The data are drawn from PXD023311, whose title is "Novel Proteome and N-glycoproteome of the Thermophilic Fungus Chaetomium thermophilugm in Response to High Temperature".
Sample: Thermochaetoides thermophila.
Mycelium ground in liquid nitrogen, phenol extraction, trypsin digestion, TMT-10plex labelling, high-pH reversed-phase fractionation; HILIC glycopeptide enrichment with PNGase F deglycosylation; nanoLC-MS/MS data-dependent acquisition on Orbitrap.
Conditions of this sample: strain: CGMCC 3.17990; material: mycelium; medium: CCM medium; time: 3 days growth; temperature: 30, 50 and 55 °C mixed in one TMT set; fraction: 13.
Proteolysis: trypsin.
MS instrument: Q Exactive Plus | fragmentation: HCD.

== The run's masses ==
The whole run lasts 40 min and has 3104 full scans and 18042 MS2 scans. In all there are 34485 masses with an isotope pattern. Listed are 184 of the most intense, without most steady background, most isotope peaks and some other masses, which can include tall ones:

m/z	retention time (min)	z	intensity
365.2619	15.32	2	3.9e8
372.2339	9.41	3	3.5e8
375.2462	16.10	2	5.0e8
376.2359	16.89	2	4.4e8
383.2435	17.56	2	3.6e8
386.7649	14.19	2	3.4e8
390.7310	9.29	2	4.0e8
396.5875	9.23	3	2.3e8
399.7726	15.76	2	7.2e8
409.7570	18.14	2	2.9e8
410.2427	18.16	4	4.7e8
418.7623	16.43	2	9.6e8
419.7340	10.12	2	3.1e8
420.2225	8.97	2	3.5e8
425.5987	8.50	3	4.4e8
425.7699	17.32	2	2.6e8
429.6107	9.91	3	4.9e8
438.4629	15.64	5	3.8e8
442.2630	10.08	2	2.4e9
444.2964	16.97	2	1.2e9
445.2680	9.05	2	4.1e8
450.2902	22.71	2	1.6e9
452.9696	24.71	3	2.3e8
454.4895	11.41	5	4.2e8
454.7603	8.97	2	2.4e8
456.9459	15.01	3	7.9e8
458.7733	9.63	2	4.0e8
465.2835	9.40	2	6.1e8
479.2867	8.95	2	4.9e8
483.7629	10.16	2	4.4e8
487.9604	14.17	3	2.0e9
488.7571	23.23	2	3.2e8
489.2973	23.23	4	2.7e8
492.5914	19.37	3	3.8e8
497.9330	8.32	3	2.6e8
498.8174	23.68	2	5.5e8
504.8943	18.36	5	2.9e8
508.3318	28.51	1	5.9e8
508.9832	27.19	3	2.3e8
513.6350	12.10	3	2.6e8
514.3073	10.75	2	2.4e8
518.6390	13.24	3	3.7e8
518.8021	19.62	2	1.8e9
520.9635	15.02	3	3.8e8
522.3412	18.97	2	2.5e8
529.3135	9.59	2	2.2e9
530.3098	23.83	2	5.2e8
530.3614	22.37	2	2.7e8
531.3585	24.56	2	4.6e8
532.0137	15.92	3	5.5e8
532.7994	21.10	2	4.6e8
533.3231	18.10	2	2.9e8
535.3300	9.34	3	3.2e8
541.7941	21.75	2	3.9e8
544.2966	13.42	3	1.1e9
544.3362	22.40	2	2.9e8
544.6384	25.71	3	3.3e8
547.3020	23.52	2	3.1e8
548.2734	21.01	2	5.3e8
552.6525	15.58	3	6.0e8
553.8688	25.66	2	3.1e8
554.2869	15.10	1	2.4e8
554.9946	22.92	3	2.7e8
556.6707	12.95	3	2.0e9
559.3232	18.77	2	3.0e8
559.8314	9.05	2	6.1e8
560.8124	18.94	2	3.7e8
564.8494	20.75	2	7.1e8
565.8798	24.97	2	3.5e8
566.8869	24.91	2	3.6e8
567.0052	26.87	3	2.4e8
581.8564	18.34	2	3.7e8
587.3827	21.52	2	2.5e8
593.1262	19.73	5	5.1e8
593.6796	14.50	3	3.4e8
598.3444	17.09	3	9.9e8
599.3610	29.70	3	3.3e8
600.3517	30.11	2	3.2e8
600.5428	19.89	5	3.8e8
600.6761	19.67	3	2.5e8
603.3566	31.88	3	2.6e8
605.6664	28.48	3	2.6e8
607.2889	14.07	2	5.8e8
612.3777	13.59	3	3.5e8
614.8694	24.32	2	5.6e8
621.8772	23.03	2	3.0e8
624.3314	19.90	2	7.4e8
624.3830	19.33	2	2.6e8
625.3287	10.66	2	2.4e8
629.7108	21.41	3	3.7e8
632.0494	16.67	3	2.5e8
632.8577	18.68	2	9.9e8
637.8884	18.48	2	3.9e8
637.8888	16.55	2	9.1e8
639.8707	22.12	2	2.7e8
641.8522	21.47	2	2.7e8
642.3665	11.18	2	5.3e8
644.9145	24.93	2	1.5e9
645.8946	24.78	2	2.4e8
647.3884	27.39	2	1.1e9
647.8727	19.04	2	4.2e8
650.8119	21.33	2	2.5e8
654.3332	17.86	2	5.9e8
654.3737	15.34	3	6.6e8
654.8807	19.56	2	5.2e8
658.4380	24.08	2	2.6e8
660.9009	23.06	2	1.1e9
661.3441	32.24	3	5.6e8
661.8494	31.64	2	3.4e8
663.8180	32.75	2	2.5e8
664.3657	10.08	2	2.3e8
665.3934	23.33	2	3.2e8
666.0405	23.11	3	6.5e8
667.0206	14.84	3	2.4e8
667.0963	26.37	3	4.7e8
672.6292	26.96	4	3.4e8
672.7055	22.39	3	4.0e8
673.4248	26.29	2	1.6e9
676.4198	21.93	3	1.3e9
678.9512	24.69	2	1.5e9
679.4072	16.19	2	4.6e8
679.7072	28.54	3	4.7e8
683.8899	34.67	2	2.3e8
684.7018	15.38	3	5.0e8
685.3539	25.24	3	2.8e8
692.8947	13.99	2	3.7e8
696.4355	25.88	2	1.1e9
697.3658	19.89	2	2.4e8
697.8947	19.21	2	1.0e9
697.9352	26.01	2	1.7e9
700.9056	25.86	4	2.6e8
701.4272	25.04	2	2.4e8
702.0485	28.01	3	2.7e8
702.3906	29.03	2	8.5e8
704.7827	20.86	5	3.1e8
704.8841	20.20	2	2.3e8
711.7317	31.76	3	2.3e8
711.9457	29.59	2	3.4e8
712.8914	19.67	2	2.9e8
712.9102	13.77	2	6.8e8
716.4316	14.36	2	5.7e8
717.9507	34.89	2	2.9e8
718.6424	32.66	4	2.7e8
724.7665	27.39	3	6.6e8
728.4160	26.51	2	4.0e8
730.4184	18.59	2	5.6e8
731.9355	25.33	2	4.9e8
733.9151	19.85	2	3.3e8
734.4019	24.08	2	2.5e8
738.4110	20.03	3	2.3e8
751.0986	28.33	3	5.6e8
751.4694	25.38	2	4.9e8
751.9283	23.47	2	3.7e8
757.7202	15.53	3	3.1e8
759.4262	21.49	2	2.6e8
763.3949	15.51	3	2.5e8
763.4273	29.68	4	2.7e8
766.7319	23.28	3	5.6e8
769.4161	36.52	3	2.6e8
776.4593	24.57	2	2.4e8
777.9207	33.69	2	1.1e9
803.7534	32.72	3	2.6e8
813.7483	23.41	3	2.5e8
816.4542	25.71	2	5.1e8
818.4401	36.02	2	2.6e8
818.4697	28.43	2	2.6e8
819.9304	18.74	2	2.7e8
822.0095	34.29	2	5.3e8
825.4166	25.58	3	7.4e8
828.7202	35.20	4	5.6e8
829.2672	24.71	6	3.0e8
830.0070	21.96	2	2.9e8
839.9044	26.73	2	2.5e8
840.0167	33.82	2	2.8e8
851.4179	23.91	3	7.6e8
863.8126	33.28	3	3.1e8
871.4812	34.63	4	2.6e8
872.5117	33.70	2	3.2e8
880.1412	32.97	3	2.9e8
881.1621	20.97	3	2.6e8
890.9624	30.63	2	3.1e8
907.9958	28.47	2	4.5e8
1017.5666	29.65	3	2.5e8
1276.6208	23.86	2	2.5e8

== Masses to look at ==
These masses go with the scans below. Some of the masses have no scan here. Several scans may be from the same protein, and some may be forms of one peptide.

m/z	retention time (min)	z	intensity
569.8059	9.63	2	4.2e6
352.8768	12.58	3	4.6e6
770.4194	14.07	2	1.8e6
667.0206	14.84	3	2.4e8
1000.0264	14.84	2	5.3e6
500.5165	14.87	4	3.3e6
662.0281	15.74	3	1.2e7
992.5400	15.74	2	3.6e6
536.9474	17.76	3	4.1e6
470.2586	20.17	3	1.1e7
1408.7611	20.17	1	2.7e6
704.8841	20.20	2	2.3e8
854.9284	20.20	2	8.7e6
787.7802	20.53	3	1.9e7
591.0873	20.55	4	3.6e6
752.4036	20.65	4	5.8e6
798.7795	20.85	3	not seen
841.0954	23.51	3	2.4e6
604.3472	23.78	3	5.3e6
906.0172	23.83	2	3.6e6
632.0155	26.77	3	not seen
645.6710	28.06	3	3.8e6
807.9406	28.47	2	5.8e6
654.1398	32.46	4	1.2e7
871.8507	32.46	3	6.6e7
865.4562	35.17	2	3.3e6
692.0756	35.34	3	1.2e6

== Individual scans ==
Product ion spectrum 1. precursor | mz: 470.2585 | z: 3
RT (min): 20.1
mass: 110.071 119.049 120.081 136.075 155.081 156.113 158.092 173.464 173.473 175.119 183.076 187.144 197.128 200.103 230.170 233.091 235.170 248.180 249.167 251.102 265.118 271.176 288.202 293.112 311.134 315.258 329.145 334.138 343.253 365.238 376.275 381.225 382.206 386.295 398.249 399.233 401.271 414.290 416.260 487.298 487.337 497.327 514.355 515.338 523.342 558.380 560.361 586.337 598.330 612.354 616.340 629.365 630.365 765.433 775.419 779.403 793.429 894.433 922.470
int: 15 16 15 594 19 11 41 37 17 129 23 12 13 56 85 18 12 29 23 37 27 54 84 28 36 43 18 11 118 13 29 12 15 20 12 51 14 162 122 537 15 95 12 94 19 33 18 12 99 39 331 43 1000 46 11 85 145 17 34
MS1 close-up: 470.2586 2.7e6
Peak assignments:
- imm. Y, 136.075
- y1-NH3, 158.092
- y1, 175.119
- int AQ, 200.103
- whole tag, 230.170
- int YE-CO, 265.118
- y2-NH3, 271.176
- y2, 288.202
- int YE, 293.112
- int EAQ-H2O, 311.134
- a1, 315.258
- int EAQ, 329.145
- b1, 343.253
- a2, 386.295
- y3-H2O, 398.249
- y3-NH3, 399.233
- b2, 414.290
- y3, 416.260
- y4, 487.298
- b3-H2O, 497.327
- b3, 515.338
- y5-H2O, 598.330
- b4-H2O, 612.354
- y5, 616.340
- b4, 630.365
- a5, 765.433
- b5-H2O, 775.419
- y6, 779.403
- b5, 793.429
- y7, 894.433
- b6, 922.470
Possible sequences: {"(+229.16)-LATDYEAQLR": 0.99}
Protein: Putative thiamin pyrophosphate binding protein (CTHT_0021400, G0S3I7, Chaetomium thermophilum)

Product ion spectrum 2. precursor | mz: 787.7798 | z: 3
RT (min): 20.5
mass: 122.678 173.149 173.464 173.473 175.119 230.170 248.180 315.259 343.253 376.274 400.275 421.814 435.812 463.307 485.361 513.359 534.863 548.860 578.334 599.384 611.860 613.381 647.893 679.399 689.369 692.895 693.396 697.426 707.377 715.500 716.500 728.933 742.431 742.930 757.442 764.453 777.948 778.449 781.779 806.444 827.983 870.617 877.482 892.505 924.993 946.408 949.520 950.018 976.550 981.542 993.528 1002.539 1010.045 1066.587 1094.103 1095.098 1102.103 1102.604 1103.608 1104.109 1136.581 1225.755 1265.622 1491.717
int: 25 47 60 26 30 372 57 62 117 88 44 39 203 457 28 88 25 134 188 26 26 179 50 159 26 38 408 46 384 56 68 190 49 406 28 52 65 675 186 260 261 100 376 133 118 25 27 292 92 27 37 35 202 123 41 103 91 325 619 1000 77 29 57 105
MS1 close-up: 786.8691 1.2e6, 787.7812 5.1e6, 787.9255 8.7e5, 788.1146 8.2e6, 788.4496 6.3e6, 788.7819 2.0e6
Peak assignments:
- whole tag, 230.170
- a1, 315.259
- b1, 343.253
- y1, 376.274
- b2, 400.275
- b4(2+), 435.812
- y2, 463.307
- a3, 485.361
- b3, 513.359
- b6(2+), 548.860
- y3, 578.334
- b7(2+), 613.381
- y4-H2O, 689.369
- b8(2+), 693.396
- y4, 707.377
- b9(2+), 742.930
- b10(2+), 778.449
- parent-H2O(3+), 781.779
- y5, 806.444
- b11(2+), 827.983
- b4, 870.617
- y6, 877.482
- b12(2+), 892.505
- y12(2+), 924.993
- b13(2+), 950.018
- y7, 976.550
- y13(2+), 981.542
- b14(2+), 993.528
- y14(2+), 1010.045
- y8, 1136.581
- b7, 1225.755
- y9, 1265.622
- y11, 1491.717
Possible sequences: {"(+229.16)-LGIK(+229.16)PEEC(+57.02)VAVEDSK(+229.16)": 0.99}
Protein: RING-type E3 ubiquitin transferase (CTHT_0065750, G0SGB7, Chaetomium thermophilum)

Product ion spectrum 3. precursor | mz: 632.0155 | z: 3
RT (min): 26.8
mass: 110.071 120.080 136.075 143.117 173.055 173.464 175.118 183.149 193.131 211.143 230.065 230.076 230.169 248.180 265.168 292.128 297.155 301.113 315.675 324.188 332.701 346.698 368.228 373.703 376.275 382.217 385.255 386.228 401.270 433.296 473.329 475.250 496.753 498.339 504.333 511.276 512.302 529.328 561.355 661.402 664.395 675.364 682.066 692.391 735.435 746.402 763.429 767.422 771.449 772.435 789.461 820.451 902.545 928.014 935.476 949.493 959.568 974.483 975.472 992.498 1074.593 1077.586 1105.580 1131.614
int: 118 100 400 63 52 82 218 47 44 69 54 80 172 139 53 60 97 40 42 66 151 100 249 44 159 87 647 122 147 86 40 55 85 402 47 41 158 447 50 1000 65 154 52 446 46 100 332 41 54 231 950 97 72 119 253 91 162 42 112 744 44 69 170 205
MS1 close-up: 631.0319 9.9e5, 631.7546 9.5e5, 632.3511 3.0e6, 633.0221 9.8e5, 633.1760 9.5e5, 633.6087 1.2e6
Peak assignments: none made
Possible sequences: unidentified

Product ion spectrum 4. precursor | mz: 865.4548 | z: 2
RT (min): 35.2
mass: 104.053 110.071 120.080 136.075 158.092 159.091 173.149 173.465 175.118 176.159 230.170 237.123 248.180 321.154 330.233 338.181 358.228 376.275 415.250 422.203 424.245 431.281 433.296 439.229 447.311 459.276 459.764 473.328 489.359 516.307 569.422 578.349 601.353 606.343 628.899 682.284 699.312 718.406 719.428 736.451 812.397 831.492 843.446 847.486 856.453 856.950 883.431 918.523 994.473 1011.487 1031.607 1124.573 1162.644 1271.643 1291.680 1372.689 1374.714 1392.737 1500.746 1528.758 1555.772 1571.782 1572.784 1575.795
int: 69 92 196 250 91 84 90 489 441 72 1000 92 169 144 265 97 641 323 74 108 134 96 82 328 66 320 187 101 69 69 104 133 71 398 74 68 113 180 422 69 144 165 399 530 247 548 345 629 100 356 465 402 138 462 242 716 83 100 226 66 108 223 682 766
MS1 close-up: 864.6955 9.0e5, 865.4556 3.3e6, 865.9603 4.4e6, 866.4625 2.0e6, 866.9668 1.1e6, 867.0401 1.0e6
Peak assignments:
- imm. M, 104.053
- imm. F, 120.080
- imm. Y, 136.075
- y1-NH3, 158.092
- y1, 175.118
- whole tag, 230.170
- y2-NH3, 321.154
- a1, 330.233
- y2, 338.181
- b1, 358.228
- y3-NH3, 422.203
- a2, 431.281
- y3, 439.229
- b2, 459.276
- a3, 578.349
- b3, 606.343
- y5-NH3, 682.284
- y5, 699.312
- b4, 719.428
- y6, 812.397
- b5, 847.486
- parent-H2O(2+), 856.453
- parent-NH3(2+), 856.950
- y7, 883.431
- b6, 918.523
- y8, 1011.487
- b7, 1031.607
- y9, 1124.573
- b8, 1162.644
- y10, 1271.643
- b9, 1291.680
- y11, 1372.689
- b10-H2O, 1374.714
- b10, 1392.737
Possible sequences: {"(+229.16)-QTFLQALMETYR": 0.90}
Protein: Swiss Army Knife RNA repair protein HAD domain-containing protein (CTHT_0048850, G0SB46, Chaetomium thermophilum)

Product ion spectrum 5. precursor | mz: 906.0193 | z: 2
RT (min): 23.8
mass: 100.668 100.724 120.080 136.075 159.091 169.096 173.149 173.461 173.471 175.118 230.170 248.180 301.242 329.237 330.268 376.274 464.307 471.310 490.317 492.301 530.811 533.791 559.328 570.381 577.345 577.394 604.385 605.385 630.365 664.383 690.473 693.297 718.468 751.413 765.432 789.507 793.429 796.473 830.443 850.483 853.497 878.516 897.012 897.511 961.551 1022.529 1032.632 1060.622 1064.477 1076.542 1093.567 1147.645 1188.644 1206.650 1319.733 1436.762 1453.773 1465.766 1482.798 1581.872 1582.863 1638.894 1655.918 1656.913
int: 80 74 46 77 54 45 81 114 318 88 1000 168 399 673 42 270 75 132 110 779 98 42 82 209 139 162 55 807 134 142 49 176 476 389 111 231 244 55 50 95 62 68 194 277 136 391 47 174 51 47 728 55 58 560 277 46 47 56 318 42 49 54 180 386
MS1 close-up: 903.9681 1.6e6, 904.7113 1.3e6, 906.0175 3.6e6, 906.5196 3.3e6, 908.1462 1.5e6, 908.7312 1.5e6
Peak assignments:
- imm. Y, 136.075
- whole tag, 230.170
- a1, 301.242
- b1, 329.237
- y1, 376.274
- a2, 464.307
- y2, 490.317
- b2, 492.301
- y3, 577.345
- a3, 577.394
- b3, 605.385
- y4, 664.383
- a4, 690.473
- b4, 718.468
- y5, 751.413
- b5, 789.507
- y6, 850.483
- parent-H2O(2+), 897.012
- parent-NH3(2+), 897.511
- b7, 961.551
- y8, 1022.529
- a8, 1032.632
- b8, 1060.622
- y9-NH3, 1076.542
- y9, 1093.567
- b9, 1147.645
- y10-H2O, 1188.644
- y10, 1206.650
- y11, 1319.733
- y12-NH3, 1465.766
- y12, 1482.798
Possible sequences: {"(+229.16)-VYIIADGVSSSNK(+229.16)": 0.99}
Protein: Isochorismatase-like domain-containing protein (CTHT_0024050, G0S546, Chaetomium thermophilum)

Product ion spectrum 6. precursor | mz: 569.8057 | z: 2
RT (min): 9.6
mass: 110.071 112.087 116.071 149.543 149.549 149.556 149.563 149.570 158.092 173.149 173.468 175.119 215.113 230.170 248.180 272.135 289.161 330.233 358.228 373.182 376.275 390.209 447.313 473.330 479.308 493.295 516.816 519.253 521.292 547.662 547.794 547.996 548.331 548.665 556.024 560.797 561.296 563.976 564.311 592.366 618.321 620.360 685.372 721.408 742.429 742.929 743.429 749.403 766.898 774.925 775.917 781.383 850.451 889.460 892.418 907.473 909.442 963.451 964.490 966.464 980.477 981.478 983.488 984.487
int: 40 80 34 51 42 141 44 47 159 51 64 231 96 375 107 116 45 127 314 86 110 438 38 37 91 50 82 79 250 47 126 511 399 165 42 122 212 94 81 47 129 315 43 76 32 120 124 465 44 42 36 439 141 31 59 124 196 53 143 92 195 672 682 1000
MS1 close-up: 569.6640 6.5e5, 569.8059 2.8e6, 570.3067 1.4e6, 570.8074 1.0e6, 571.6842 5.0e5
Peak assignments:
- imm. R-NH3, 112.087
- y1-NH3, 158.092
- y1, 175.119
- y2-NH3, 215.113
- whole tag, 230.170
- y3-NH3, 272.135
- y3, 289.161
- a1, 330.233
- b1, 358.228
- y4-NH3, 373.182
- y4, 390.209
- a2, 493.295
- y5, 519.253
- b2, 521.292
- parent-H2O(2+), 560.797
- parent-NH3(2+), 561.296
- a3, 592.366
- y6, 618.321
- b3, 620.360
- a4, 721.408
- b4, 749.403
- y7, 781.383
- b5, 850.451
- b6-H2O, 889.460
- b6, 907.473
- b7, 964.490
Possible sequences: {"(+229.16)-QYVETGGR": 0.99}
Protein: Eliminates the production of nonsense-containing-like protein (CTHT_0062910, G0SE91, Chaetomium thermophilum)

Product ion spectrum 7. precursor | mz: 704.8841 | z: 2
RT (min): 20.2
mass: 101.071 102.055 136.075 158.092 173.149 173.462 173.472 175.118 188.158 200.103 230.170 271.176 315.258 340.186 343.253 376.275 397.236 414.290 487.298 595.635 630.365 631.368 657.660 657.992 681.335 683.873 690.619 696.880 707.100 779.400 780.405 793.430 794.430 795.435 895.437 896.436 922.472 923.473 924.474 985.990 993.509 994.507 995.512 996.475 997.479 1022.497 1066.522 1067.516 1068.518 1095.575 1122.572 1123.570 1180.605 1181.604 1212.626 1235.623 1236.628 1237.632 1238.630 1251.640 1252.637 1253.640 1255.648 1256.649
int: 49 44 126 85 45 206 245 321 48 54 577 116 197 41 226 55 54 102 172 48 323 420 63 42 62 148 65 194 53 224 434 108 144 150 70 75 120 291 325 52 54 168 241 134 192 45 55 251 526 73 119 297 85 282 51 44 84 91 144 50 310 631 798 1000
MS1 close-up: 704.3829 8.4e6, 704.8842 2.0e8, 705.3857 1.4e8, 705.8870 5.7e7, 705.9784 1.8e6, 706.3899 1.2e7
Same neutral mass as scan 1, at another charge and at about the same time. Shared peaks include that scan's b1, b2, b4, b5, b6, y1, y4 and y6.
Peak assignments:
- imm. Q, 101.071
- imm. E, 102.055
- imm. Y, 136.075
- y1-NH3, 158.092
- y1, 175.118
- whole tag, 230.170
- y2-NH3, 271.176
- a1, 315.258
- b1, 343.253
- b2, 414.290
- y4, 487.298
- b4, 630.365
- y6, 779.400
- b5, 793.430
- b6, 922.472
- b7, 993.509
- y9, 1066.522
Possible sequences: {"(+229.16)-LATDYEAQLR": 0.99}
Protein: Putative thiamin pyrophosphate binding protein (CTHT_0021400, G0S3I7, Chaetomium thermophilum)

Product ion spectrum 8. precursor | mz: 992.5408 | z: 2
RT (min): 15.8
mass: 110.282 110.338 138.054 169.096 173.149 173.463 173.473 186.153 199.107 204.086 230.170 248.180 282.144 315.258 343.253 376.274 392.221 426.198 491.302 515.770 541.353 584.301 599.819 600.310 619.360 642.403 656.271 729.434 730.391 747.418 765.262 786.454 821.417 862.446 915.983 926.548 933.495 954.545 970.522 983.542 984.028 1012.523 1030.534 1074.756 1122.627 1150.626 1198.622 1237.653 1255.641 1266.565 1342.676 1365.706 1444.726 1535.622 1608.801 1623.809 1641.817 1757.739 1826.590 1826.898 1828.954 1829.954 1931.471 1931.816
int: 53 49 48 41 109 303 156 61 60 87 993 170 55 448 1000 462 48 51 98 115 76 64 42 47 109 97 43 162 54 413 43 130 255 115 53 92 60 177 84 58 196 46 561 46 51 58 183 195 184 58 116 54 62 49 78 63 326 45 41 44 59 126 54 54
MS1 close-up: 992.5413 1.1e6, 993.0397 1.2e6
Peak assignments:
- int PA, 169.096
- int PT, 199.107
- whole tag, 230.170
- a1, 315.258
- b1, 343.253
- y1, 376.274
- y2, 491.302
- y7(2+), 515.770
- b3, 541.353
- y9(2+), 599.819
- y3, 619.360
- b4, 642.403
- b5, 729.434
- y4-NH3, 730.391
- y4, 747.418
- b6, 786.454
- y14(2+), 821.417
- y5, 862.446
- a8, 926.548
- b8, 954.545
- parent-H2O(2+), 983.542
- parent-NH3(2+), 984.028
- y7-H2O, 1012.523
- y7, 1030.534
- b10, 1122.627
- y9, 1198.622
- b11, 1237.653
- y10, 1255.641
- y11, 1342.676
- b12, 1365.706
- b14, 1608.801
- y14-H2O, 1623.809
- y14, 1641.817
Possible sequences: {"(+229.16)-LPTTSGPAPADQQDK(+229.16)": 0.99}
Protein: Putative thiamin pyrophosphate binding protein (CTHT_0021400, G0S3I7, Chaetomium thermophilum)

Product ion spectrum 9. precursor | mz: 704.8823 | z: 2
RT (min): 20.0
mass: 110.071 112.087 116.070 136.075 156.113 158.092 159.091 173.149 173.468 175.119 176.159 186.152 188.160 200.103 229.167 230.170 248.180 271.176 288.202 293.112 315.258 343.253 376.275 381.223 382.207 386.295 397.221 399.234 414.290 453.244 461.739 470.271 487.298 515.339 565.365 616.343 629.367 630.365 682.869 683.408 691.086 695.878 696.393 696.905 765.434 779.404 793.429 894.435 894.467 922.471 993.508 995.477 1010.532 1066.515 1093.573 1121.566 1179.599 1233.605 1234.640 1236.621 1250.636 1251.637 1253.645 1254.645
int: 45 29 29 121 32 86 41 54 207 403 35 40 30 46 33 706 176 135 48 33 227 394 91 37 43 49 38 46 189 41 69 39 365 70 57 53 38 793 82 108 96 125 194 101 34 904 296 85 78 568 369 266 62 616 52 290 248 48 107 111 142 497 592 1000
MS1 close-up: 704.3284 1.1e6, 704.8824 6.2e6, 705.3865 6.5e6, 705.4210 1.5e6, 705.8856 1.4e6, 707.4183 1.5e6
Same precursor as scan 7 and at about the same time. Recurring here: scan 7's b4, b5, b6, b7, y1, y4, y6 and y9.
Peak assignments:
- imm. R-NH3, 112.087
- imm. Y, 136.075
- y1-NH3, 158.092
- y1, 175.119
- int AQ, 200.103
- whole tag, 230.170
- y2-NH3, 271.176
- y2, 288.202
- int YE, 293.112
- a1, 315.258
- b1, 343.253
- a2, 386.295
- y3-NH3, 399.234
- b2, 414.290
- y4-NH3, 470.271
- y4, 487.298
- b3, 515.339
- y5, 616.343
- b4, 630.365
- parent-H2O(2+), 695.878
- a5, 765.434
- y6, 779.404
- b5, 793.429
- y7, 894.435
- b6, 922.471
- b7, 993.508
- y8, 995.477
- y9, 1066.515
- a8, 1093.573
- b8, 1121.566
- b9, 1234.640
Possible sequences: {"(+229.16)-LATDYEAQLR": 0.99}
Protein: Putative thiamin pyrophosphate binding protein (CTHT_0021400, G0S3I7, Chaetomium thermophilum)

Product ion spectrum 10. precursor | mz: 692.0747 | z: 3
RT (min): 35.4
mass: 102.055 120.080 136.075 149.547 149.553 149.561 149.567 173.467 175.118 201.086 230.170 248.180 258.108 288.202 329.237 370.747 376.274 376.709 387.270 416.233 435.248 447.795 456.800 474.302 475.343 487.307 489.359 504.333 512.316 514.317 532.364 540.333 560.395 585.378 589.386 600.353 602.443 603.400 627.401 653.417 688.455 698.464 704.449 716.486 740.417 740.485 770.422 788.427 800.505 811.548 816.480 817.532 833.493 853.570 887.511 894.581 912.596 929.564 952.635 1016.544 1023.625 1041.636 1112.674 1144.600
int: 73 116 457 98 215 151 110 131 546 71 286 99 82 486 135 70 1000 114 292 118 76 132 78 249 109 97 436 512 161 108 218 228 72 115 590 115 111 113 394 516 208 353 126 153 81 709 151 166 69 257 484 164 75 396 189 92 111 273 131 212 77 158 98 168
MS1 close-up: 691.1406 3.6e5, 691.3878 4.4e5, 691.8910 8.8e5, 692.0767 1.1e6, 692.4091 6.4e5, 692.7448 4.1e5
Peak assignments:
- imm. E, 102.055
- whole tag, 230.170
- y1, 376.274
- b2, 416.233
- y2, 489.359
- b4, 600.353
- y3, 602.443
- y4, 716.486
- b6-H2O, 770.422
- b6, 788.427
- y5-NH3, 800.505
- y5, 817.532
- b8, 1016.544
- b9, 1144.600
Possible sequences: {"(+229.16)-ADALTSVEQITNLLK(+229.16)": 0.99}
Protein: Putative thiamin pyrophosphate binding protein (CTHT_0021400, G0S3I7, Chaetomium thermophilum)

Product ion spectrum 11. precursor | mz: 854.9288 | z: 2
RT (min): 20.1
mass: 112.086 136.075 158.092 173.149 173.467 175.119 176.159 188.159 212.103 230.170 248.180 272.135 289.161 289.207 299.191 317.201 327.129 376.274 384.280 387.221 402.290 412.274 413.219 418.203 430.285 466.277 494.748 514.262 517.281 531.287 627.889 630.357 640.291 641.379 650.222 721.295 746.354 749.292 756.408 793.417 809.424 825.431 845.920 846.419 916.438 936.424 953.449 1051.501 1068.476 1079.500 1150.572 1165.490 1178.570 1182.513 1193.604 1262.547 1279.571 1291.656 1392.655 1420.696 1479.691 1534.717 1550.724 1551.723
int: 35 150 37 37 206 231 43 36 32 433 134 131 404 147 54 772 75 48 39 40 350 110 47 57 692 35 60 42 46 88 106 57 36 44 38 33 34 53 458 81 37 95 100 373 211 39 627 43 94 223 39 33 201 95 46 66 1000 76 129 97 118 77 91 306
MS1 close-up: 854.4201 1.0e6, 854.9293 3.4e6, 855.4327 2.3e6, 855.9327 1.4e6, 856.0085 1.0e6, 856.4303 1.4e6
Peak assignments:
- imm. R-NH3, 112.086
- imm. Y, 136.075
- y1-NH3, 158.092
- y1, 175.119
- int PN, 212.103
- whole tag, 230.170
- y2-NH3, 272.135
- y2, 289.161
- a1, 289.207
- b1, 317.201
- int PND, 327.129
- a2, 402.290
- b2-H2O, 412.274
- y3, 418.203
- b2, 430.285
- y4-NH3, 514.262
- y4, 531.287
- y5, 630.357
- y10(2+), 640.291
- b4, 641.379
- int PNDC(+57.02)Y, 650.222
- int PNDC(+57.02)YV, 749.292
- b5, 756.408
- y6, 793.417
- parent-H2O(2+), 845.920
- parent-NH3(2+), 846.419
- b6, 916.438
- y7-NH3, 936.424
- y7, 953.449
- a7, 1051.501
- y8, 1068.476
- b7, 1079.500
- a8, 1150.572
- y9-NH3, 1165.490
- b8, 1178.570
- y9, 1182.513
- y10-NH3, 1262.547
- y10, 1279.571
- b9, 1291.656
- y11, 1392.655
- b10, 1420.696
Possible sequences: {"(+229.16)-SLPNDC(+57.02)YVLENR": 0.99}
Protein: LIM-domain binding protein-domain-containing protein (CTHT_0004980, G0RY08, Chaetomium thermophilum)

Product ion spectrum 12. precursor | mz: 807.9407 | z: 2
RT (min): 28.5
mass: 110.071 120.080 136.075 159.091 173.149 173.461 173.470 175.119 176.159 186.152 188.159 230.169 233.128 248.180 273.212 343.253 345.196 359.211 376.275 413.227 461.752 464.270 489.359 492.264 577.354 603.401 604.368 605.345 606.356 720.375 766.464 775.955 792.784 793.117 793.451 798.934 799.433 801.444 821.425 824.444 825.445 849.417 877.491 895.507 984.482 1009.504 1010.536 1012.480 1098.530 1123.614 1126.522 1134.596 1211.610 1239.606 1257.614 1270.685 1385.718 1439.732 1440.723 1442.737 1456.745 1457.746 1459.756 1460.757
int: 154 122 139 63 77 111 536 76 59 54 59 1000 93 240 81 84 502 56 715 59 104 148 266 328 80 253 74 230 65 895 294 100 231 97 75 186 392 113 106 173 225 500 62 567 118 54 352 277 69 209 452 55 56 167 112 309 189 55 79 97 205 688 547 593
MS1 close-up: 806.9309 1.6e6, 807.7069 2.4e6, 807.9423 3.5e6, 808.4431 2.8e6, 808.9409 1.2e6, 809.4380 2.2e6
Peak assignments:
- imm. F, 120.080
- imm. Y, 136.075
- whole tag, 230.169
- b1, 345.196
- y1, 376.275
- a2, 464.270
- y2, 489.359
- b2, 492.264
- a3, 577.354
- y3, 603.401
- b3, 605.345
- b4, 720.375
- y4, 766.464
- parent-H2O(2+), 798.934
- parent-NH3(2+), 799.433
- a5, 821.425
- b5, 849.417
- y5-H2O, 877.491
- y5, 895.507
- a6, 984.482
- y6, 1010.536
- b6, 1012.480
- a7, 1098.530
- y7, 1123.614
- b7, 1126.522
- a8, 1211.610
- b8, 1239.606
- y8, 1270.685
Possible sequences: {"(+229.16)-DFLDEYNLK(+229.16)": 0.99}
Protein: Swiss Army Knife RNA repair protein HAD domain-containing protein (CTHT_0048850, G0SB46, Chaetomium thermophilum)

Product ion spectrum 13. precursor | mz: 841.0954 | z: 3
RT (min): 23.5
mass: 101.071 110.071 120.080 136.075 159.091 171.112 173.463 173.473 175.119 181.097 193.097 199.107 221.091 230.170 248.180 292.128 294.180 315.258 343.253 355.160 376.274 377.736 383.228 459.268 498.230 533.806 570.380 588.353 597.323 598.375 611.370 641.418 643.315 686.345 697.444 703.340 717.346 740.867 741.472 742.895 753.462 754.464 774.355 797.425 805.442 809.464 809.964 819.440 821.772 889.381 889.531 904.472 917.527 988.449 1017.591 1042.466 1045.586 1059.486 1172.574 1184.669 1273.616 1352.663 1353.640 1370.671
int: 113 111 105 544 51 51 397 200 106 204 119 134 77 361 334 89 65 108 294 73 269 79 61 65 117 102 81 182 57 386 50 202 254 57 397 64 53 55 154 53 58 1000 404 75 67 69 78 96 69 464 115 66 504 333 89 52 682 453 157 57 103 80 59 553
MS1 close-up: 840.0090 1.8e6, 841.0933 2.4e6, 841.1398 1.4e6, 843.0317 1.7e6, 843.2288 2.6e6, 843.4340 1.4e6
Peak assignments: none made
Possible sequences: not identified

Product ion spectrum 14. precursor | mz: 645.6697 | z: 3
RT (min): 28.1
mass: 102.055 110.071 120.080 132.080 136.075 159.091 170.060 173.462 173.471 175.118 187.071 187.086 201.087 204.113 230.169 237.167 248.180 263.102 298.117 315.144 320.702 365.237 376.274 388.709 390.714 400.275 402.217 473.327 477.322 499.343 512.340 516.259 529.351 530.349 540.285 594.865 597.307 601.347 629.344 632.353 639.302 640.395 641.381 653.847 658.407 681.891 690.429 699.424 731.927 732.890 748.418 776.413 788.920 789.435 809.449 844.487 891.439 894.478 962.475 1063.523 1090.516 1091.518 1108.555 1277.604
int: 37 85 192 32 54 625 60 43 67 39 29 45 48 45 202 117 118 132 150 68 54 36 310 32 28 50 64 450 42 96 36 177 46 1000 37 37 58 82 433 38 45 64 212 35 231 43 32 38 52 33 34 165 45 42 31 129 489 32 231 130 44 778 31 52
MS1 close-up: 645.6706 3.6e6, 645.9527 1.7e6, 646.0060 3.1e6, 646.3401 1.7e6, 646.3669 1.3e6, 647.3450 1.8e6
Peak assignments:
- imm. E, 102.055
- imm. F, 120.080
- imm. W, 159.091
- int DA, 187.071
- int AE, 201.087
- whole tag, 230.169
- y2(2+), 237.167
- int FD, 263.102
- int WQ, 315.144
- y1, 376.274
- b2, 402.217
- y2, 473.327
- y3-H2O, 512.340
- b3, 516.259
- y3, 530.349
- a4, 601.347
- b4, 629.344
- y4-H2O, 640.395
- y4-NH3, 641.381
- y4, 658.407
- a5, 748.418
- b5, 776.413
- y5, 844.487
- b6, 891.439
- b7, 962.475
- a8, 1063.523
- b8, 1091.518
- b9, 1277.604
Possible sequences: {"(+229.16)-GN(+0.98)NIFDAEWQGPK(+229.16)": 0.95}
Protein: Xylosidase-like protein (CTHT_0011440, G0S0W1, Chaetomium thermophilum)

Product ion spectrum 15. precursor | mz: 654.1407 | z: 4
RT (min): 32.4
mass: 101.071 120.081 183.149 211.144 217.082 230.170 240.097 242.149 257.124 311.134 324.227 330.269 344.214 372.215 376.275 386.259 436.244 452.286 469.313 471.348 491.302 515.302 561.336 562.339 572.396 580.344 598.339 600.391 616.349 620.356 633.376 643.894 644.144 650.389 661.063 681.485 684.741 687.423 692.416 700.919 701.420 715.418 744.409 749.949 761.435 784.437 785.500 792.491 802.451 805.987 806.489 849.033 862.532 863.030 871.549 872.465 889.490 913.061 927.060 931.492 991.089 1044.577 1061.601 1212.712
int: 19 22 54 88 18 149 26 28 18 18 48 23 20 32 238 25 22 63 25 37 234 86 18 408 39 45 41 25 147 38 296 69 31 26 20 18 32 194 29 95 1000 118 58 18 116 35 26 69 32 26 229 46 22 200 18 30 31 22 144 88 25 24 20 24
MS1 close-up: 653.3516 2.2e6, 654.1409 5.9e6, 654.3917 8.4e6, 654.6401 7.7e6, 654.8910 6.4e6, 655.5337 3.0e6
Peak assignments:
- imm. Q, 101.071
- int PL-CO, 183.149
- int PL, 211.144
- int DT, 217.082
- whole tag, 230.170
- int LQ, 242.149
- int QQ, 257.124
- int PLL, 324.227
- y5-H2O(2+), 372.215
- y1, 376.275
- y6-H2O(2+), 436.244
- int PLLQ, 452.286
- int LK(+229.16), 471.348
- y2, 491.302
- b3, 515.302
- y3, 562.339
- int PLLQQ, 580.344
- b4-H2O, 598.339
- int ELK(+229.16), 600.391
- b4, 616.349
- y4, 633.376
- int LK(+229.16)PL, 681.485
- a5, 687.423
- b9-H2O(2+), 692.416
- b9(2+), 701.420
- b5, 715.418
- y5-NH3, 744.409
- b10(2+), 749.949
- y5, 761.435
- b6-H2O, 784.437
- b6, 802.451
- b11(2+), 806.489
- b12(2+), 863.030
- y6-NH3, 872.465
- y6, 889.490
- b13(2+), 927.060
- b7, 931.492
- b14(2+), 991.089
- b8, 1044.577
- y9, 1212.712
Possible sequences: {"(+229.16)-LGDTVSELK(+229.16)PLLQQAADK(+229.16)": 0.99}
Protein: Isochorismatase-like domain-containing protein (CTHT_0024050, G0S546, Chaetomium thermophilum)

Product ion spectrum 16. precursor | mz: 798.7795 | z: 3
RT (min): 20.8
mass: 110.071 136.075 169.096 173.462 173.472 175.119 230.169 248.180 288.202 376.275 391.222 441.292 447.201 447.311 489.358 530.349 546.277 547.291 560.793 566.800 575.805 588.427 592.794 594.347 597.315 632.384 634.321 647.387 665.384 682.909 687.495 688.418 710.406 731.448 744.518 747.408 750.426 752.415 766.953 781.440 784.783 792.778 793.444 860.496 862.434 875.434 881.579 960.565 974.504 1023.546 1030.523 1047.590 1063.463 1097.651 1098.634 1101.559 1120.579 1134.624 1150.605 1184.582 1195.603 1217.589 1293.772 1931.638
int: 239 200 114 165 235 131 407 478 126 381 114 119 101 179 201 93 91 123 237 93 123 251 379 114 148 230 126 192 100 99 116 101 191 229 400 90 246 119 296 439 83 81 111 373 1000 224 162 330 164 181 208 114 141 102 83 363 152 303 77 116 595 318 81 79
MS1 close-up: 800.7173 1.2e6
Peak assignments:
- imm. H, 110.071
- whole tag, 230.169
- y1, 376.275
- y6(2+), 441.292
- y2, 489.358
- b3, 547.291
- y3, 588.427
- b4, 634.321
- y10(2+), 647.387
- y11(2+), 682.909
- y4, 687.495
- y5, 744.518
- b5, 747.408
- y13(2+), 766.953
- parent-H2O(3+), 792.778
- b6, 862.434
- y6, 881.579
- b8, 1030.523
- y8, 1097.651
- b9, 1101.559
- y10, 1293.772
Possible sequences: {"(+229.16)-STESLDPAAPVTDHGVVLK(+229.16)": 0.99}
Protein: Xylosidase-like protein (CTHT_0011440, G0S0W1, Chaetomium thermophilum)

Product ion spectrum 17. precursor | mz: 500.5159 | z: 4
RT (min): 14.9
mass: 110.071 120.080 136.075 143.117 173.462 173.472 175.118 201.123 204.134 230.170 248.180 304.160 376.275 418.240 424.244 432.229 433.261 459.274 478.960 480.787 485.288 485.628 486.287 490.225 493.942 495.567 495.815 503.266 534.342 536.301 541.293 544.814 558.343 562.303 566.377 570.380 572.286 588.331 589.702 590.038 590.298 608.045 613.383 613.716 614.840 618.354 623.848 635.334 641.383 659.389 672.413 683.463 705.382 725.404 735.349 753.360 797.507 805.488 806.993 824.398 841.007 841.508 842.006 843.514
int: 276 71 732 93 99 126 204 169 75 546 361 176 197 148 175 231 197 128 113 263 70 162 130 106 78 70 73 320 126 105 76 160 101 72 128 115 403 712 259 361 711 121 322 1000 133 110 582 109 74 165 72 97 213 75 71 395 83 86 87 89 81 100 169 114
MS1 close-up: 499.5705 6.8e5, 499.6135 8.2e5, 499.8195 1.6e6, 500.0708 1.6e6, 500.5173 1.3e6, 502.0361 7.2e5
Peak assignments:
- imm. Y, 136.075
- y1, 175.118
- whole tag, 230.170
- y2, 304.160
- y5(2+), 424.244
- b2, 432.229
- y6(2+), 480.787
- y4, 490.225
- b3, 503.266
- y7-NH3(2+), 536.301
- y7(2+), 544.814
- a4, 562.303
- b4-H2O, 572.286
- y8(2+), 588.331
- b4, 590.298
- y9-H2O(2+), 614.840
- y9(2+), 623.848
- y10(2+), 705.382
- b5-H2O, 735.349
- b5, 753.360
- b6, 824.398
Possible sequences: {"(+229.16)-SDASYASQLK(+229.16)GEER": 0.99}
Protein: Putative thiamin pyrophosphate binding protein (CTHT_0021400, G0S3I7, Chaetomium thermophilum)

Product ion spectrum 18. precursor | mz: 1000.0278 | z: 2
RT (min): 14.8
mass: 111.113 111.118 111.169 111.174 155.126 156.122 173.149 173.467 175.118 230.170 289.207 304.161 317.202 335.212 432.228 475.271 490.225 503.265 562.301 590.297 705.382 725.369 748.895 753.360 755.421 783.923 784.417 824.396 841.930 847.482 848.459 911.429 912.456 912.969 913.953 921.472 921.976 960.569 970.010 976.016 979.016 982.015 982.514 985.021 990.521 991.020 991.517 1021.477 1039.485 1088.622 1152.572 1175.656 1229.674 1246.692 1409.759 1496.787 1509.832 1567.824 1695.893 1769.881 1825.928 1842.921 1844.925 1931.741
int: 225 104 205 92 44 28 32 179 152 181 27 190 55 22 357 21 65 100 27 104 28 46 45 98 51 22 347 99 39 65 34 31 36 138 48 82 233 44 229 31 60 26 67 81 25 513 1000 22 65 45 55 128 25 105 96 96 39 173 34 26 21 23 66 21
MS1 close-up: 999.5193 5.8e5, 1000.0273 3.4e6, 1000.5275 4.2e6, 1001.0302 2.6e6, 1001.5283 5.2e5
The same neutral mass as scan 17, in a different charge state and at about the same time. The peaks in common include that scan's b3, b4, b5, b6, y1, y2, y4 and y10(2+).
Peak assignments:
- y1, 175.118
- whole tag, 230.170
- a1, 289.207
- y2, 304.161
- b1, 317.202
- b2, 432.228
- a3, 475.271
- y4, 490.225
- b3, 503.265
- a4, 562.301
- b4, 590.297
- y10(2+), 705.382
- a5, 725.369
- y11(2+), 748.895
- b5, 753.360
- b10(2+), 755.421
- b11(2+), 783.923
- y12(2+), 784.417
- b6, 824.396
- y13(2+), 841.930
- y5, 847.482
- b7, 911.429
- b13(2+), 912.969
- y6, 960.569
- parent-H2O(2+), 991.020
- parent-NH3(2+), 991.517
- b8-H2O, 1021.477
- b8, 1039.485
- y7, 1088.622
- b9, 1152.572
- y8, 1175.656
- y9-NH3, 1229.674
- y9, 1246.692
- y10, 1409.759
- y11, 1496.787
- b10, 1509.832
- y12, 1567.824
- b12, 1695.893
Possible sequences: {"(+229.16)-SDASYASQLK(+229.16)GEER": 0.99}
Protein: Putative thiamin pyrophosphate binding protein (CTHT_0021400, G0S3I7, Chaetomium thermophilum)

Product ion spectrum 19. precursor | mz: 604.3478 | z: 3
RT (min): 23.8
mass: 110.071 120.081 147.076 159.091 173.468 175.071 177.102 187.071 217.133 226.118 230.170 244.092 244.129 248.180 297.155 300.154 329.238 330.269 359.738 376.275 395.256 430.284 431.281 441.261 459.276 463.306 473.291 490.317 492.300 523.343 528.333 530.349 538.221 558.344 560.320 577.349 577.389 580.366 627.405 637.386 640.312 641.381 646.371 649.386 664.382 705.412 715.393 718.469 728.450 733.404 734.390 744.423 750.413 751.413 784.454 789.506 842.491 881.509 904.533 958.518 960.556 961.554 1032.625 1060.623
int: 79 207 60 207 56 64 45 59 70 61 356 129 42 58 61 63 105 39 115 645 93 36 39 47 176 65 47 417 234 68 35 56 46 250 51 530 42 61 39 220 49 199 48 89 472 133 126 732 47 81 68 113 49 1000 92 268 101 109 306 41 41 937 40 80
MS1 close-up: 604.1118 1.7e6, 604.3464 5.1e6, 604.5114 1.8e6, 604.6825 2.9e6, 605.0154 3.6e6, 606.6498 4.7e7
The same neutral mass as scan 5, at another charge and at about the same time. Shared peaks include that scan's b5, b7, b8, y1, y2, y3, y4 and y5.
Peak assignments:
- int SS-CO, 147.076
- int SS, 175.071
- int AD, 187.071
- int GVS-H2O, 226.118
- whole tag, 230.170
- int ADG, 244.092
- int GVS, 244.129
- int IAD, 300.154
- b1, 329.238
- y1, 376.275
- y2-NH3, 473.291
- y2, 490.317
- b2, 492.300
- y3-NH3, 560.320
- y3, 577.349
- a3, 577.389
- y4-H2O, 646.371
- y4, 664.382
- b4, 718.469
- y5-H2O, 733.404
- y5-NH3, 734.390
- y5, 751.413
- b5, 789.506
- b6, 904.533
- b7, 961.554
- a8, 1032.625
- b8, 1060.623
Possible sequences: {"(+229.16)-VYIIADGVSSSNK(+229.16)": 0.99}
Protein: Isochorismatase-like domain-containing protein (CTHT_0024050, G0S546, Chaetomium thermophilum)

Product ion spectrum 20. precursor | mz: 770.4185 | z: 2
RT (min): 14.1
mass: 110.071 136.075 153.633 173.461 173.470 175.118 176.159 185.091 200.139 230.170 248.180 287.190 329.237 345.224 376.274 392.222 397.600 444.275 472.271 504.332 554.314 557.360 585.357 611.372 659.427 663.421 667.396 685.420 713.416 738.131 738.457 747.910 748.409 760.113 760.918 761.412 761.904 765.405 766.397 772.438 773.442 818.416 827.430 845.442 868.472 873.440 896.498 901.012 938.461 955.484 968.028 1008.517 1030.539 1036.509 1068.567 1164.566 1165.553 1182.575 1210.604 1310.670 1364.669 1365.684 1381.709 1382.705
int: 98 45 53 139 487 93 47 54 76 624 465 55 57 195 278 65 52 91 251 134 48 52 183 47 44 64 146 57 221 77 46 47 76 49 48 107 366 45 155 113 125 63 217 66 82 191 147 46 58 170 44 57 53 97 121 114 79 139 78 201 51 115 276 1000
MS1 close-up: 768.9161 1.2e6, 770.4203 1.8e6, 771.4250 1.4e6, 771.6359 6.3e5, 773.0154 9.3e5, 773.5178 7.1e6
Peak assignments:
- imm. Y, 136.075
- whole tag, 230.170
- b1, 287.190
- y1, 376.274
- a3, 444.275
- b3, 472.271
- y2, 504.332
- a4, 557.360
- b4, 585.357
- y3, 667.396
- a5, 685.420
- b5, 713.416
- parent-H2O(2+), 761.412
- parent-NH3(2+), 761.904
- y4, 827.430
- a6, 845.442
- b6, 873.440
- y5-NH3, 938.461
- y5, 955.484
- a7, 1008.517
- b7, 1036.509
- y6, 1068.567
- b8, 1164.566
Possible sequences: {"(+229.16)-GGQLQC(+57.02)YQK(+229.16)": 0.99}
Protein: Xylosidase-like protein (CTHT_0011440, G0S0W1, Chaetomium thermophilum)

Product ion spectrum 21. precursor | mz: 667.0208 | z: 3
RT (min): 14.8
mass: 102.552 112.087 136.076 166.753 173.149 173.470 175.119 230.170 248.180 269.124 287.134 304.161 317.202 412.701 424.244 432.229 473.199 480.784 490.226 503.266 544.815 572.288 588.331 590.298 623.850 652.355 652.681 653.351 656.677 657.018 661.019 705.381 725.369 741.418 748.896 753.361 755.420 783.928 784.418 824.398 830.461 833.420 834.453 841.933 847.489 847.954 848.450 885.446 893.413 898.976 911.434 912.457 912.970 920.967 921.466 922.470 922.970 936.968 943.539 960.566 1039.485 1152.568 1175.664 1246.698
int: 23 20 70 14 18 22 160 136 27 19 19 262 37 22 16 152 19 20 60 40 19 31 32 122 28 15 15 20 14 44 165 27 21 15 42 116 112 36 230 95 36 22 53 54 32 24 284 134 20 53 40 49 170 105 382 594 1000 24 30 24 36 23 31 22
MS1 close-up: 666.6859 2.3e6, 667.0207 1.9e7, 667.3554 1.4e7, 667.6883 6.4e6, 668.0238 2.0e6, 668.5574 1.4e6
Same neutral mass as scan 18, in a different charge state and at about the same time. Recurring here: scan 18's y5, y6, y8, y9, y10(2+), y11(2+), y12(2+) and y13(2+).
Peak assignments:
- imm. R-NH3, 112.087
- imm. Y, 136.076
- y1, 175.119
- whole tag, 230.170
- y2-NH3, 287.134
- y2, 304.161
- b1, 317.202
- y5(2+), 424.244
- b2, 432.229
- y4-NH3, 473.199
- y6(2+), 480.784
- y4, 490.226
- b3, 503.266
- y7(2+), 544.815
- b4-H2O, 572.288
- y8(2+), 588.331
- b4, 590.298
- y9(2+), 623.850
- parent-H2O(3+), 661.019
- y10(2+), 705.381
- a5, 725.369
- y11(2+), 748.896
- b5, 753.361
- b10(2+), 755.420
- b11(2+), 783.928
- y12(2+), 784.418
- b6, 824.398
- y5-NH3, 830.461
- y13-NH3(2+), 833.420
- y13(2+), 841.933
- y5, 847.489
- b12(2+), 848.450
- b7-H2O, 893.413
- b7, 911.434
- b13(2+), 912.970
- y6-NH3, 943.539
- y6, 960.566
- b8, 1039.485
- b9, 1152.568
- y8, 1175.664
- y9, 1246.698
Possible sequences: {"(+229.16)-SDASYASQLK(+229.16)GEER": 0.99}
Protein: Putative thiamin pyrophosphate binding protein (CTHT_0021400, G0S3I7, Chaetomium thermophilum)

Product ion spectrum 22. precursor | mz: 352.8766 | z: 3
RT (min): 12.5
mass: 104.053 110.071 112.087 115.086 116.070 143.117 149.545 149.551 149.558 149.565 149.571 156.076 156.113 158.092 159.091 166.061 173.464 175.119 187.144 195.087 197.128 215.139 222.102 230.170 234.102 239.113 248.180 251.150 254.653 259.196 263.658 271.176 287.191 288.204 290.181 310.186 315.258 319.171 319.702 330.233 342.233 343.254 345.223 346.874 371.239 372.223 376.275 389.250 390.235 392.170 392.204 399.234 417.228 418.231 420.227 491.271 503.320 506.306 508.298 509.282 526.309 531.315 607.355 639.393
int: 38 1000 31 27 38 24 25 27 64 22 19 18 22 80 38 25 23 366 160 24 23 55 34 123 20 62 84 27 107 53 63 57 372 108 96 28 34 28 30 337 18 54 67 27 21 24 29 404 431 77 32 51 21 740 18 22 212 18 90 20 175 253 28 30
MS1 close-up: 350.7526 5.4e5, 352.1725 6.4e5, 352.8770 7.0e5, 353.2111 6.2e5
Peak assignments:
- imm. M, 104.053
- imm. H, 110.071
- imm. R-NH3, 112.087
- y1-NH3, 158.092
- y1, 175.119
- int TL-CO, 187.144
- int TL-H2O, 197.128
- int TL, 215.139
- whole tag, 230.170
- int HT, 239.113
- int LH, 251.150
- y4-H2O(2+), 254.653
- a1, 259.196
- y4(2+), 263.658
- y2-NH3, 271.176
- b1, 287.191
- y2, 288.204
- parent-H2O(3+), 346.874
- y3-H2O, 371.239
- y3-NH3, 372.223
- y3, 389.250
- a2, 390.235
- b2, 418.231
- a3, 503.320
- y4-H2O, 508.298
- y4-NH3, 509.282
- y4, 526.309
- b3, 531.315
- y5, 639.393
Possible sequences: {"(+229.16)-GMLHTLR": 0.99}
Protein: RING-type E3 ubiquitin transferase (CTHT_0065750, G0SGB7, Chaetomium thermophilum)

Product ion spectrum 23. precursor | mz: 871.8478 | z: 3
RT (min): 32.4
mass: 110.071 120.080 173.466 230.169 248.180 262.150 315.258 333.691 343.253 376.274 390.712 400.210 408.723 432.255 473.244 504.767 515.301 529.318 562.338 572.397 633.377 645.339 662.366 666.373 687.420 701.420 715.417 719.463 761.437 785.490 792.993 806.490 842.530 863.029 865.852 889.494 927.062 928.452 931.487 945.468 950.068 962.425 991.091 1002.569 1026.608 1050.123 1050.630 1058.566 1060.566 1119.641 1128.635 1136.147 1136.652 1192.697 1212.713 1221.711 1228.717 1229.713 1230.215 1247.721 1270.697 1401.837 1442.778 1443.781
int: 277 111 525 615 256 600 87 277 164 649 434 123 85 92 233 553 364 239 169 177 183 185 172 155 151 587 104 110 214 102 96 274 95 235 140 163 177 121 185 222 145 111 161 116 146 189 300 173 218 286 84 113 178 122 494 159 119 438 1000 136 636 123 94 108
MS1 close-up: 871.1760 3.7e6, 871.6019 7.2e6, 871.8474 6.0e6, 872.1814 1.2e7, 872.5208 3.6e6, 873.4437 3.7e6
The same neutral mass as scan 15, at another charge and at about the same time. The peaks in common include that scan's b13(2+), b14(2+), y1, y3, y4, y5, y6 and y9.
Peak assignments:
- whole tag, 230.169
- a1, 315.258
- b1, 343.253
- y1, 376.274
- b3, 515.301
- y3, 562.338
- y4, 633.377
- a5, 687.420
- b9(2+), 701.420
- b5, 715.417
- y5, 761.437
- y10(2+), 785.490
- b11(2+), 806.490
- b12(2+), 863.029
- parent-H2O(3+), 865.852
- y6, 889.494
- b13(2+), 927.062
- b7, 931.487
- y13(2+), 950.068
- b14(2+), 991.091
- y7, 1002.569
- b15(2+), 1026.608
- y15(2+), 1050.123
- y15(2+) isotope, 1050.630
- b17(2+), 1119.641
- y17(2+), 1136.147
- y17(2+) isotope, 1136.652
- y9, 1212.713
- b9, 1401.837
Possible sequences: {"(+229.16)-LGDTVSELK(+229.16)PLLQQAADK(+229.16)": 0.99}
Protein: Isochorismatase-like domain-containing protein (CTHT_0024050, G0S546, Chaetomium thermophilum)

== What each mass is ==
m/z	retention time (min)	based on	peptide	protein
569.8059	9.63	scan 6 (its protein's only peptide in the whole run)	(+229.16)-QYVETGGR	Eliminates the production of nonsense-containing-like protein (G0SE91) (rests on one peptide)
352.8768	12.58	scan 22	(+229.16)-GMLHTLR	RING-type E3 ubiquitin transferase (G0SGB7)
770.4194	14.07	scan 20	(+229.16)-GGQLQC(+57.02)YQK(+229.16)	Xylosidase-like protein (G0S0W1)
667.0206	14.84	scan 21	(+229.16)-SDASYASQLK(+229.16)GEER	Putative thiamin pyrophosphate binding protein (G0S3I7)
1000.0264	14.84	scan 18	(+229.16)-SDASYASQLK(+229.16)GEER	Putative thiamin pyrophosphate binding protein (G0S3I7)
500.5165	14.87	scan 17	(+229.16)-SDASYASQLK(+229.16)GEER	Putative thiamin pyrophosphate binding protein (G0S3I7)
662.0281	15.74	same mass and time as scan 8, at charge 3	(+229.16)-LPTTSGPAPADQQDK(+229.16)	Putative thiamin pyrophosphate binding protein (G0S3I7)
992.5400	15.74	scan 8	(+229.16)-LPTTSGPAPADQQDK(+229.16)	Putative thiamin pyrophosphate binding protein (G0S3I7)
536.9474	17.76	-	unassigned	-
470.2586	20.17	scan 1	(+229.16)-LATDYEAQLR	Putative thiamin pyrophosphate binding protein (G0S3I7)
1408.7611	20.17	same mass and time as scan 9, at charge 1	(+229.16)-LATDYEAQLR	Putative thiamin pyrophosphate binding protein (G0S3I7)
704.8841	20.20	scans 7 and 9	(+229.16)-LATDYEAQLR	Putative thiamin pyrophosphate binding protein (G0S3I7)
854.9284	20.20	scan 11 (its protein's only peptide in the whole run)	(+229.16)-SLPNDC(+57.02)YVLENR	LIM-domain binding protein-domain-containing protein (G0RY08) (rests on one peptide)
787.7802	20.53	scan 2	(+229.16)-LGIK(+229.16)PEEC(+57.02)VAVEDSK(+229.16)	RING-type E3 ubiquitin transferase (G0SGB7)
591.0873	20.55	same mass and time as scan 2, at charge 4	(+229.16)-LGIK(+229.16)PEEC(+57.02)VAVEDSK(+229.16)	RING-type E3 ubiquitin transferase (G0SGB7)
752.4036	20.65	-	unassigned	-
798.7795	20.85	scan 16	(+229.16)-STESLDPAAPVTDHGVVLK(+229.16)	Xylosidase-like protein (G0S0W1)
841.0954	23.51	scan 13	unassigned	-
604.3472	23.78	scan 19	(+229.16)-VYIIADGVSSSNK(+229.16)	Isochorismatase-like domain-containing protein (G0S546)
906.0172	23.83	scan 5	(+229.16)-VYIIADGVSSSNK(+229.16)	Isochorismatase-like domain-containing protein (G0S546)
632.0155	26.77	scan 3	unassigned	-
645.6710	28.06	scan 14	(+229.16)-GN(+0.98)NIFDAEWQGPK(+229.16)	Xylosidase-like protein (G0S0W1)
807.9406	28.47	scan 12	(+229.16)-DFLDEYNLK(+229.16)	Swiss Army Knife RNA repair protein HAD domain-containing protein (G0SB46)
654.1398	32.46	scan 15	(+229.16)-LGDTVSELK(+229.16)PLLQQAADK(+229.16)	Isochorismatase-like domain-containing protein (G0S546)
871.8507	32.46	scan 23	(+229.16)-LGDTVSELK(+229.16)PLLQQAADK(+229.16)	Isochorismatase-like domain-containing protein (G0S546)
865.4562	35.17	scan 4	(+229.16)-QTFLQALMETYR	Swiss Army Knife RNA repair protein HAD domain-containing protein (G0SB46)
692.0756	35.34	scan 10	(+229.16)-ADALTSVEQITNLLK(+229.16)	Putative thiamin pyrophosphate binding protein (G0S3I7)

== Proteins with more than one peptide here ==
- Scans 1, 7, 8, 9, 10, 17, 18 and 21: 4 peptides of Putative thiamin pyrophosphate binding protein (CTHT_0021400, G0S3I7, Chaetomium thermophilum). These scans cover residues 96-110, 440-468 and 560-569 of its 699 residues.
- Scans 2 and 22: 2 peptides of RING-type E3 ubiquitin transferase (CTHT_0065750, G0SGB7, Chaetomium thermophilum). These scans cover residues 858-864 and 983-997 of its 1056 residues.
- Scans 4 and 12: 2 peptides of Swiss Army Knife RNA repair protein HAD domain-containing protein (CTHT_0048850, G0SB46, Chaetomium thermophilum). These scans cover residues 225-236 and 256-264 of its 676 residues.
- Scans 5, 15, 19 and 23: 2 peptides of Isochorismatase-like domain-containing protein (CTHT_0024050, G0S546, Chaetomium thermophilum). These scans cover residues 62-79 and 137-149 of its 211 residues.
- Scans 14, 16 and 20: 3 peptides of Xylosidase-like protein (CTHT_0011440, G0S0W1, Chaetomium thermophilum). These scans cover residues 52-70 and 154-175 of its 327 residues.